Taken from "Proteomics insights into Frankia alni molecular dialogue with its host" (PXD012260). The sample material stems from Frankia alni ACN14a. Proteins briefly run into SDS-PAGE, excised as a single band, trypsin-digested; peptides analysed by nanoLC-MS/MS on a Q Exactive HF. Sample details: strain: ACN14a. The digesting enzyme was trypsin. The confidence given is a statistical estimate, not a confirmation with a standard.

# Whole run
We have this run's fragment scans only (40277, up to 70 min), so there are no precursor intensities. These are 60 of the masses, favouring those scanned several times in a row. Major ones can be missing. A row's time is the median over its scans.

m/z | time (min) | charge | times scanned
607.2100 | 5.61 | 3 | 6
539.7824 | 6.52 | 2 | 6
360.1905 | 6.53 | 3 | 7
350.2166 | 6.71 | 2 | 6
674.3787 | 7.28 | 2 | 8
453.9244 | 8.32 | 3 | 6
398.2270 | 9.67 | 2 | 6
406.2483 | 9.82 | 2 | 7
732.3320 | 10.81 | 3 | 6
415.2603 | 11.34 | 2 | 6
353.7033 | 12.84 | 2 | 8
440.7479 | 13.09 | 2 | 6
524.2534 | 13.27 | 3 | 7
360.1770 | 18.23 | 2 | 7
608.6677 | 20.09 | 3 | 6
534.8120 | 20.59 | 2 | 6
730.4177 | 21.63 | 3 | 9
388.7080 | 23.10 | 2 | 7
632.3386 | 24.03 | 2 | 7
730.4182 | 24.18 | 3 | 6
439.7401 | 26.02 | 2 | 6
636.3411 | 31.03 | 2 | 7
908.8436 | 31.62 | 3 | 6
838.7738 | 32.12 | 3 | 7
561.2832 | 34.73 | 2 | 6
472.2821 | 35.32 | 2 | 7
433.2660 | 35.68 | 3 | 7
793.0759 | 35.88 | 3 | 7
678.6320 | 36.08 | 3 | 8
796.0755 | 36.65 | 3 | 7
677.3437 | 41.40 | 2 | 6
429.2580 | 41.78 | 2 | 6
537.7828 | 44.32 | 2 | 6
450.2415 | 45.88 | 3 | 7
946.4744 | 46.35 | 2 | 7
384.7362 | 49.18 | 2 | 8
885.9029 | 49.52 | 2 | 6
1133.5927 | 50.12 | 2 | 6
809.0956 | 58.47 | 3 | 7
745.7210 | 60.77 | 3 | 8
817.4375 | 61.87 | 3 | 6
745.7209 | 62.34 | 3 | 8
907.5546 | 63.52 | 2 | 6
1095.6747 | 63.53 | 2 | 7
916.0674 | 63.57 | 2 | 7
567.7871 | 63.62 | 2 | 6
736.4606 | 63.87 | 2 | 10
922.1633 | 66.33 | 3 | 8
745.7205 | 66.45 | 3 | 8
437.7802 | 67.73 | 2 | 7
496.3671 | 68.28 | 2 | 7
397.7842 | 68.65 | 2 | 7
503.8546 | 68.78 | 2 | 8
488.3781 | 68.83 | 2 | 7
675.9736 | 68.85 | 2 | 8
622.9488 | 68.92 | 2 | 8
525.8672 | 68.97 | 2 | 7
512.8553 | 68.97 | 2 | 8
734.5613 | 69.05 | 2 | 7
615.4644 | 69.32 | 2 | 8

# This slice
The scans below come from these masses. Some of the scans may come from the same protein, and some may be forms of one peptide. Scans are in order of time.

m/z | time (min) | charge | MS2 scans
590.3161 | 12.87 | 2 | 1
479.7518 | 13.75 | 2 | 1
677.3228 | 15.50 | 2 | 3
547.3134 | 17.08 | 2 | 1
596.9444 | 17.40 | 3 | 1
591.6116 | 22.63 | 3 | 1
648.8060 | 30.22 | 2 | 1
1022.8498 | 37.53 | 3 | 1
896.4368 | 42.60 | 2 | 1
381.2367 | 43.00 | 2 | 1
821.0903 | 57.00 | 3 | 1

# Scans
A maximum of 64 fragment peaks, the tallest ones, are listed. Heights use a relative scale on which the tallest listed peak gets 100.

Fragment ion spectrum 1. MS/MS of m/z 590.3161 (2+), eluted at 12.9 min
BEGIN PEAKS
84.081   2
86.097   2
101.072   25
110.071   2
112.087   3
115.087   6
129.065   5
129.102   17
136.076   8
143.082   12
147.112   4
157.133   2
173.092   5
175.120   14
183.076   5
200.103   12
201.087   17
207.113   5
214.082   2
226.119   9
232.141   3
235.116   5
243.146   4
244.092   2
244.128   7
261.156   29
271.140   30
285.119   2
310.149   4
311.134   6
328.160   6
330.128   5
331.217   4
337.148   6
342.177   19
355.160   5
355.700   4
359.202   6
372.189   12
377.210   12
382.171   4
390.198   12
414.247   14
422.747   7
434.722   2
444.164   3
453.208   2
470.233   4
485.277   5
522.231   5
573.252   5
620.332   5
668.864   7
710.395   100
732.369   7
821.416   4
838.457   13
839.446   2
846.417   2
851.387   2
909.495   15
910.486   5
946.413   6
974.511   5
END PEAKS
Likeliest peptide: AAQAQPQAPAAR
Conf.: firm
Peak identities:
* 101.072 = Imm-Q
* 112.087 = Imm-R-NH3
* 115.087 = a2
* 143.082 = b2
* 175.120 = y1
* 200.103 = internal-AQ
* 226.119 = internal-QP
* 243.146 = a3
* 271.140 = b3
* 328.160 = internal-QAQ
* 342.177 = b4
* 355.700 = y7 2+
* 414.247 = y4
* 453.208 = b5-NH3
* 470.233 = b5
* 485.277 = y5
* 710.395 = y7
* 821.416 = y8-NH3
* 838.457 = y8
* 846.417 = b9-NH3
* 909.495 = y9

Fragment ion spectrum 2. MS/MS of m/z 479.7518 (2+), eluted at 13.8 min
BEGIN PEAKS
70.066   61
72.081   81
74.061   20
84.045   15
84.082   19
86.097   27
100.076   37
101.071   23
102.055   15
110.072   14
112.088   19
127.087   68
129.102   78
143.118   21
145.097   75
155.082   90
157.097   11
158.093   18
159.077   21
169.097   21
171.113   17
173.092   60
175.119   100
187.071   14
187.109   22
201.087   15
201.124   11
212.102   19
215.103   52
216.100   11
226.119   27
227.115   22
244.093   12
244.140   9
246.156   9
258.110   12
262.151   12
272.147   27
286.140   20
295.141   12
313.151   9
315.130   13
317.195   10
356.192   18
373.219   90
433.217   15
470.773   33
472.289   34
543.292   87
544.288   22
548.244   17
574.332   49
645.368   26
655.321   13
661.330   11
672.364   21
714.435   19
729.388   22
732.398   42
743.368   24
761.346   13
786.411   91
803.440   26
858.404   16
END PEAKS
Likeliest peptide: ATGGEAVPTR
Conf.: firm
Peak identities:
* 70.066 = Imm-P
* 72.081 = Imm-V
* 74.061 = Imm-T
* 84.045 = Imm-E-H2O
* 102.055 = Imm-E
* 112.088 = Imm-R-NH3
* 143.118 = internal-AV-CO
* 145.097 = a2
* 155.082 = b2-H2O
* 158.093 = y1-NH3
* 159.077 = internal-TG
* 171.113 = internal-AV
* 173.092 = b2
* 175.119 = y1
* 187.071 = internal-GE
* 201.087 = internal-EA
* 212.102 = b3-H2O
* 216.100 = internal-TGG
* 244.093 = internal-GGE
* 258.110 = internal-GEA
* 315.130 = internal-GGEA
* 356.192 = y3-NH3
* 373.219 = y3
* 472.289 = y4
* 672.364 = y6
* 729.388 = y7
* 786.411 = y8
Apparently also in the isolation window: VDAEPEAAR, 2+, precursor 479.23. Ions: b2 215.103, y2 246.156, b3 286.140, y3 317.195, y5 543.292, y7 743.368

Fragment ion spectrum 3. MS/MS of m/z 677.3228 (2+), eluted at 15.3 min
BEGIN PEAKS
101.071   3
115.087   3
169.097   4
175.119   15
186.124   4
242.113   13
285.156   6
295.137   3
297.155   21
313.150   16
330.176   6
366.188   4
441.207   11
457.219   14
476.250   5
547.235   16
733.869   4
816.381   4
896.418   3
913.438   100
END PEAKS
Likeliest peptide: SGPAQPPQDATER
Conf.: firm
Peak identities:
* 101.071 = Imm-Q
* 169.097 = internal-PA
* 175.119 = y1
* 242.113 = b3
* 285.156 = a4
* 295.137 = b4-H2O
* 297.155 = internal-PAQ
* 313.150 = b4
* 441.207 = b5
* 457.219 = y8 2+
* 476.250 = y4
* 816.381 = y7
* 913.438 = y8

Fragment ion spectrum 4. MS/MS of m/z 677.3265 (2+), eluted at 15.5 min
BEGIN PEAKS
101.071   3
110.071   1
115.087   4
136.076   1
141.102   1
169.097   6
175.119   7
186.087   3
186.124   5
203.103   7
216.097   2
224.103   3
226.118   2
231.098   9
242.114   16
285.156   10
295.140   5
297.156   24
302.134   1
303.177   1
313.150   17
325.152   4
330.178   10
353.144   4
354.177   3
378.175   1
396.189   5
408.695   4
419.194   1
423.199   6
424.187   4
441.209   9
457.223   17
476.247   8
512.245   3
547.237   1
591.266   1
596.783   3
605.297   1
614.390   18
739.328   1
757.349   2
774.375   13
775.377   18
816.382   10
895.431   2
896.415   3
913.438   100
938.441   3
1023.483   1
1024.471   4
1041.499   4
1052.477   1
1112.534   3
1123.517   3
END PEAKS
The same precursor as scan 3 and at about the same time. Shared peaks include that scan's b3, b4, b5, y1, y4, y7, y8 and y8 2+.
Likeliest peptide: SGPAQPPQDATER
Conf.: firm
Peak identities:
* 101.071 = Imm-Q
* 141.102 = internal-PA-CO
* 169.097 = internal-PA
* 175.119 = y1
* 203.103 = internal-TE-CO
* 224.103 = b3-H2O
* 226.118 = internal-QP
* 231.098 = internal-TE
* 242.114 = b3
* 285.156 = a4
* 295.140 = b4-H2O
* 297.156 = internal-PAQ
* 302.134 = internal-ATE
* 313.150 = b4
* 354.177 = internal-GPAQ
* 408.695 = y7 2+
* 423.199 = b5-H2O
* 424.187 = b5-NH3
* 441.209 = b5
* 457.223 = y8 2+
* 476.247 = y4
* 512.245 = y9-H2O 2+
* 596.783 = y11-NH3 2+
* 605.297 = y11 2+
* 816.382 = y7
* 895.431 = y8-H2O
* 896.415 = y8-NH3
* 913.438 = y8
* 1023.483 = y9-H2O
* 1024.471 = y9-NH3
* 1041.499 = y9
* 1112.534 = y10

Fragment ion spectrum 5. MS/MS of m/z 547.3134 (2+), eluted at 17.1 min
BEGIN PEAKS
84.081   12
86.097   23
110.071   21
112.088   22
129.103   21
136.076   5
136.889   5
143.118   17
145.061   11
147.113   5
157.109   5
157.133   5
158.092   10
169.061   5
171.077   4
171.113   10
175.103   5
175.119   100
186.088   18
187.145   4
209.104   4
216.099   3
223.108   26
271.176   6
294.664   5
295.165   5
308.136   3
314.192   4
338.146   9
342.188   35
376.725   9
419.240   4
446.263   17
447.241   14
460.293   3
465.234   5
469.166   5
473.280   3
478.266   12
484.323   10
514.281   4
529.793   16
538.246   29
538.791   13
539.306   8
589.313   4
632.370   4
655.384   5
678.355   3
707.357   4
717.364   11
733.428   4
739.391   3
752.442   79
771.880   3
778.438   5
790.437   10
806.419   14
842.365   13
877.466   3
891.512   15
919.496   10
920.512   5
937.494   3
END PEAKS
Likeliest peptide: GQRPGPGGVLR
Conf.: firm
Peak identities:
* 86.097 = Imm-L/I
* 112.088 = Imm-R-NH3
* 157.109 = y1-H2O
* 158.092 = a2
* 169.061 = b2-NH3
* 175.119 = y1
* 186.088 = b2
* 271.176 = y2-NH3
* 314.192 = a3
* 342.188 = b3
* 376.725 = y8 2+
* 446.263 = y9-NH3 2+
* 538.791 = parent-NH3 2+
* 655.384 = y7
* 707.357 = b8
* 752.442 = y8
* 806.419 = b9
* 891.512 = y9-NH3
* 919.496 = b10

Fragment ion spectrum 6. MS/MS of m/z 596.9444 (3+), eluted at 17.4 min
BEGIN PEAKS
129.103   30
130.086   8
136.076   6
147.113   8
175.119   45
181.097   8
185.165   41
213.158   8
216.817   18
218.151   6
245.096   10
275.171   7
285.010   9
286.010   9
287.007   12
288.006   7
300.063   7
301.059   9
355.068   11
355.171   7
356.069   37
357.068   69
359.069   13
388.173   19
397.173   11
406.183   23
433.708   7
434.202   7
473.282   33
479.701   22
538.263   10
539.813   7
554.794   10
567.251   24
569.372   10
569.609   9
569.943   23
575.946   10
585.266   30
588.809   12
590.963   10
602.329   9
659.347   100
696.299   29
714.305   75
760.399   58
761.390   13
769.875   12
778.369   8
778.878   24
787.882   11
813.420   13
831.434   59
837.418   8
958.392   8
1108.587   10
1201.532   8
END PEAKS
Likeliest peptide: ESRPDEPM(+15.99)ATGEAQVR
Conf.: firm
Peak identities:
* 175.119 = y1
* 245.096 = internal-PM(+15.99)
* 355.171 = b3-H2O
* 397.173 = b7-H2O 2+
* 406.183 = b7 2+
* 473.282 = y4
* 479.701 = b8 2+
* 538.263 = y10 2+
* 567.251 = b5-H2O
* 585.266 = b5
* 602.329 = y5
* 659.347 = y6
* 696.299 = b6-H2O
* 714.305 = b6
* 760.399 = y7
* 778.369 = y14-NH3 2+
* 813.420 = y8-H2O
* 831.434 = y8
* 958.392 = b8

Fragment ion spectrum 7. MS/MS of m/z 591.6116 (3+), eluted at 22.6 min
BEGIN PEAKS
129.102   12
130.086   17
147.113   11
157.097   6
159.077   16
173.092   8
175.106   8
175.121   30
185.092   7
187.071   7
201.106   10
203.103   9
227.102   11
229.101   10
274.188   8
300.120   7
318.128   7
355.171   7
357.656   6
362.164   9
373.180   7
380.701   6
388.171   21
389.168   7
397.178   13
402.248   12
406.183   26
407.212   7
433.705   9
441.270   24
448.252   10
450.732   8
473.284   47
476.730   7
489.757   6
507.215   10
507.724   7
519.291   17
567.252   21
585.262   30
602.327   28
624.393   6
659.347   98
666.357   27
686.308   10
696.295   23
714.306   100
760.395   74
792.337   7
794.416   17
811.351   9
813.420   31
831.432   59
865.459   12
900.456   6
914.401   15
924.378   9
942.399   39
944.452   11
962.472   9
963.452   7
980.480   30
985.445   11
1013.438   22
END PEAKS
Against scan 6, the neutral mass is about 16.00 Da lighter. Recurring here: that scan's b6, b7 2+, y1, y4, y5, y6, y7 and y8. Moved by the same mass: that scan's b8 to 942.399.
Likeliest peptide: ESRPDEPMATGEAQVR
Conf.: firm
Peak identities:
* 159.077 = internal-TG
* 173.092 = internal-AT
* 175.121 = y1
* 187.071 = internal-GE
* 201.106 = internal-PM-CO
* 227.102 = internal-EP
* 229.101 = internal-PM
* 274.188 = y2
* 355.171 = b3-H2O
* 357.656 = b6 2+
* 373.180 = b3
* 380.701 = y7 2+
* 397.178 = b7-H2O 2+
* 402.248 = y3
* 406.183 = b7 2+
* 407.212 = y8-H2O 2+
* 473.284 = y4
* 567.252 = b5-H2O
* 585.262 = b5
* 602.327 = y5
* 659.347 = y6
* 686.308 = a6
* 696.295 = b6-H2O
* 714.306 = b6
* 760.395 = y7
* 811.351 = b7
* 813.420 = y8-H2O
* 831.432 = y8
* 914.401 = a8
* 942.399 = b8
* 962.472 = y9
* 985.445 = a9
* 1013.438 = b9

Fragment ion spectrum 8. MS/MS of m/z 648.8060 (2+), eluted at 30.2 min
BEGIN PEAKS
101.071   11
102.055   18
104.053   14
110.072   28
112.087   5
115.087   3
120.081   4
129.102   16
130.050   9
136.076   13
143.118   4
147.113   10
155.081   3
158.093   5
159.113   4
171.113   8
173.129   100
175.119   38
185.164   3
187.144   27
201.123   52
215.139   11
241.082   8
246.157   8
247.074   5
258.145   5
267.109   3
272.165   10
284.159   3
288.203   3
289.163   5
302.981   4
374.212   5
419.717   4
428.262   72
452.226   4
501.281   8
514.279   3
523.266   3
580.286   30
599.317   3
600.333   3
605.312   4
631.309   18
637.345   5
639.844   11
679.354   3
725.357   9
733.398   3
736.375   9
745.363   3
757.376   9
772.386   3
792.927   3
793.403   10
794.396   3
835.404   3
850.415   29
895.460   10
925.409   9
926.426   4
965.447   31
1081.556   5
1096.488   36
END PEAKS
Likeliest peptide: TVMDGGGVGAYGGR
Conf.: firm
Peak identities:
* 104.053 = Imm-M
* 112.087 = Imm-R-NH3
* 136.076 = Imm-Y
* 158.093 = y1-NH3
* 173.129 = a2
* 175.119 = y1
* 201.123 = b2
* 247.074 = internal-MD
* 289.163 = y3
* 452.226 = y4
* 523.266 = y5
* 580.286 = y6
* 679.354 = y7
* 736.375 = y8
* 793.403 = y9
* 850.415 = y10
* 965.447 = y11
* 1096.488 = y12

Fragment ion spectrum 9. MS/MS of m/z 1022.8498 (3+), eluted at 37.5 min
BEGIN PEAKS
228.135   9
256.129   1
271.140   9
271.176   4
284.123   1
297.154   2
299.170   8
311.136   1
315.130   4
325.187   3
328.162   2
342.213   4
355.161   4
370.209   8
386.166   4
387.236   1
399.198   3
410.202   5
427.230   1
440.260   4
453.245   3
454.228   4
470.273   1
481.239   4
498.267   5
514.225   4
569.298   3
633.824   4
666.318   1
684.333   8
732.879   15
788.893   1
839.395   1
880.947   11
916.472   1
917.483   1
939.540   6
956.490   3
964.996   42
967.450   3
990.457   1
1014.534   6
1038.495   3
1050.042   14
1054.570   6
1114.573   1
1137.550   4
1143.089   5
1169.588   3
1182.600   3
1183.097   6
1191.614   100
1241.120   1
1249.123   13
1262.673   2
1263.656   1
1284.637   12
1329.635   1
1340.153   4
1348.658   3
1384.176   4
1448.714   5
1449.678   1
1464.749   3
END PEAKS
Likeliest peptide: AVGAAQADPGEAVPAPAQPTPDDEITRPPAR as its M+1 isotope
Conf.: firm
Peak identities:
* 228.135 = b3
* 271.140 = internal-AAQ
* 271.176 = a4
* 284.123 = internal-ADP
* 297.154 = internal-PAQ
* 299.170 = b4
* 315.130 = internal-QAD
* 328.162 = internal-GAAQ
* 342.213 = a5
* 355.161 = internal-PGEA
* 370.209 = b5
* 386.166 = internal-AQAD
* 440.260 = y4
* 454.228 = internal-PGEAV
* 470.273 = y8 2+
* 481.239 = b6-NH3
* 498.267 = b6
* 569.298 = b7
* 633.824 = y11 2+
* 666.318 = b8-H2O
* 684.333 = b8
* 732.879 = y13 2+
* 880.947 = y16 2+
* 916.472 = y17 2+
* 939.540 = y8
* 956.490 = y18-NH3 2+
* 964.996 = y18 2+
* 967.450 = b11
* 1014.534 = y19 2+
* 1038.495 = b12
* 1050.042 = y20 2+
* 1054.570 = y9
* 1114.573 = y21 2+
* 1137.550 = b13
* 1143.089 = y22 2+
* 1169.588 = y10
* 1182.600 = y23-H2O 2+
* 1183.097 = y23-NH3 2+
* 1191.614 = y23 2+
* 1249.123 = y24 2+
* 1284.637 = y25 2+
* 1340.153 = y26-NH3 2+
* 1348.658 = y26 2+
* 1384.176 = y27 2+
* 1464.749 = y13

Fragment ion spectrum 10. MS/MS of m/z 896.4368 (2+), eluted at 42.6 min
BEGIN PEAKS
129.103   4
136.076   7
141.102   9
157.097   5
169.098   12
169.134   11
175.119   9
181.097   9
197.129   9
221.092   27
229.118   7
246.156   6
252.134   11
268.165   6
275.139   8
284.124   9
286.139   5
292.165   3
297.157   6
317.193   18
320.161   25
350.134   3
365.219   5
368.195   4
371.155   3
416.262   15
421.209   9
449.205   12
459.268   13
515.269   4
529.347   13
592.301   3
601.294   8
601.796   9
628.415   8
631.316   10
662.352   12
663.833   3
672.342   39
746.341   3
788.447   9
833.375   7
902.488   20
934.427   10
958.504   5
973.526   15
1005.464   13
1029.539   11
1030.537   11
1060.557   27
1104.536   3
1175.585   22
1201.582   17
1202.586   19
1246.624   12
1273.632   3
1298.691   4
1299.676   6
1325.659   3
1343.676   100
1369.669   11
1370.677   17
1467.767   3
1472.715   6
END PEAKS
Likeliest peptide: YGVEPADSANC(+57.02)VIVAAR
Conf.: firm
Peak identities:
* 129.103 = internal-GV-CO
* 136.076 = Imm-Y
* 141.102 = internal-PA-CO
* 157.097 = internal-GV
* 169.098 = internal-PA
* 175.119 = y1
* 221.092 = b2
* 229.118 = internal-VE
* 246.156 = y2
* 284.124 = internal-PAD
* 286.139 = internal-GVE
* 292.165 = a3
* 317.193 = y3
* 320.161 = b3
* 371.155 = internal-PADS
* 416.262 = y4
* 421.209 = a4
* 449.205 = b4
* 529.347 = y5
* 628.415 = y6
* 663.833 = y13-NH3 2+
* 672.342 = y13 2+
* 788.447 = y7
* 902.488 = y8
* 973.526 = y9
* 1060.557 = y10
* 1175.585 = y11
* 1246.624 = y12
* 1325.659 = y13-H2O
* 1343.676 = y13
* 1472.715 = y14

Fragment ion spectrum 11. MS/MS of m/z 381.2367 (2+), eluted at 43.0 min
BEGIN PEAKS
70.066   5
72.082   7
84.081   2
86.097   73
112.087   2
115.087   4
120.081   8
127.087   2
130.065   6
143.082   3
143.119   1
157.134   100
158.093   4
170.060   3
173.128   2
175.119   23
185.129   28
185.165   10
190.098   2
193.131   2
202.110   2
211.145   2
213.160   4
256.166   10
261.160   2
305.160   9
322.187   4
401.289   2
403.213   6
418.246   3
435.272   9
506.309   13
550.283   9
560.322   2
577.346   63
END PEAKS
Likeliest peptide: AIAALFR
Conf.: firm
Peak identities:
* 86.097 = Imm-L/I
* 112.087 = Imm-R-NH3
* 115.087 = internal-AA-CO
* 120.081 = Imm-F
* 143.082 = internal-AA
* 157.134 = a2
* 158.093 = y1-NH3
* 175.119 = y1
* 185.129 = b2
* 256.166 = b3
* 261.160 = internal-LF
* 305.160 = y2-NH3
* 322.187 = y2
* 418.246 = y3-NH3
* 435.272 = y3
* 506.309 = y4
* 560.322 = y5-NH3
* 577.346 = y5

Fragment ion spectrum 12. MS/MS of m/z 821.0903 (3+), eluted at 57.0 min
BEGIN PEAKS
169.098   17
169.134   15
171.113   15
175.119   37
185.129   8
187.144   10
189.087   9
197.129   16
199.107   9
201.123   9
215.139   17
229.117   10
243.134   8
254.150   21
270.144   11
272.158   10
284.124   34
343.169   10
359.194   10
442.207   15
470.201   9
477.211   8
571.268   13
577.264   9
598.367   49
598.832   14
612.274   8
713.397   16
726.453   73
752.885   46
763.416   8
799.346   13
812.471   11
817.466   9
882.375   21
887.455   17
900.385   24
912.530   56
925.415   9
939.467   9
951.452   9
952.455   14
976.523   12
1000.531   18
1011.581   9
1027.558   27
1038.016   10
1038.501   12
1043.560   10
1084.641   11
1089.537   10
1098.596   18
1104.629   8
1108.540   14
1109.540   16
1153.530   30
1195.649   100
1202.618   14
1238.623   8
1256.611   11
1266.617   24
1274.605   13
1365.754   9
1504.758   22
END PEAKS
Likeliest peptide: TGM(+15.99)EHGGITPVGLPADWPLLIDR
Conf.: good
Peak identities:
* 175.119 = y1
* 254.150 = internal-PVG
* 272.158 = internal-GIT
* 284.124 = internal-PAD
* 470.201 = internal-PADW
* 577.264 = b12 2+
* 726.453 = y6
* 799.346 = b8
* 882.375 = b9-H2O
* 900.385 = b9
* 912.530 = y7
* 1027.558 = y8
* 1089.537 = b12-CH4SO
* 1098.596 = y9
* 1153.530 = b12
* 1195.649 = y10
* 1202.618 = b13-CH4SO
* 1238.623 = a13
* 1266.617 = b13
* 1365.754 = y12
Apparently also in the isolation window: VC(+57.02)SDEGWIEIGGC(+57.02)GMVDPNVLR, 3+, precursor 821.71. Ions: y5 598.367, y6 713.397, y9 1000.531, y12 1274.605

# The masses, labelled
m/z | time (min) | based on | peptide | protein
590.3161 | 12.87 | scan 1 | AAQAQPQAPAAR | Uncharacterized protein (Q0RSA8)
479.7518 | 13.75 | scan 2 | ATGGEAVPTR | Uncharacterized protein (Q0RSA8)
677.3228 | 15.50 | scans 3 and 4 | SGPAQPPQDATER | Uncharacterized protein (Q0RSA8)
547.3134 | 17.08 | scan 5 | GQRPGPGGVLR | Uncharacterized protein (Q0RSA8)
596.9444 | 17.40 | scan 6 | ESRPDEPM(+15.99)ATGEAQVR | Uncharacterized protein (Q0RSA8)
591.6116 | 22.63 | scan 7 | ESRPDEPMATGEAQVR | Uncharacterized protein (Q0RSA8)
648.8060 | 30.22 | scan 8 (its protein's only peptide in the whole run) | TVMDGGGVGAYGGR | GP-PDE domain-containing protein (Q0RD31) (rests on one peptide)
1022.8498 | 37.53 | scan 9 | AVGAAQADPGEAVPAPAQPTPDDEITRPPAR as its M+1 isotope | Uncharacterized protein (Q0RSA8)
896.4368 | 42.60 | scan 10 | YGVEPADSANC(+57.02)VIVAAR | YbaK/aminoacyl-tRNA synthetase-associated domain-containing protein (Q0RC21)
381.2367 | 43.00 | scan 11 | AIAALFR | Uncharacterized protein (Q0RSA8)
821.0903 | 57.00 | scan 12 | TGM(+15.99)EHGGITPVGLPADWPLLIDR | YbaK/aminoacyl-tRNA synthetase-associated domain-containing protein (Q0RC21)

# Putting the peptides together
- Scans 1, 2, 3, 4, 5, 6, 7, 9 and 11: 7 peptides of Uncharacterized protein (FRAAL0890, Q0RSA8). These scans cover residues 80-89, 224-234, 641-653, 951-957, 1007-1037, 1179-1190 and 1402-1417 of its 1665 residues.
- Scans 10 and 12: 2 peptides of YbaK/aminoacyl-tRNA synthetase-associated domain-containing protein (FRAAL6385, Q0RC21). These scans cover residues 52-68 and 113-135 of its 175 residues.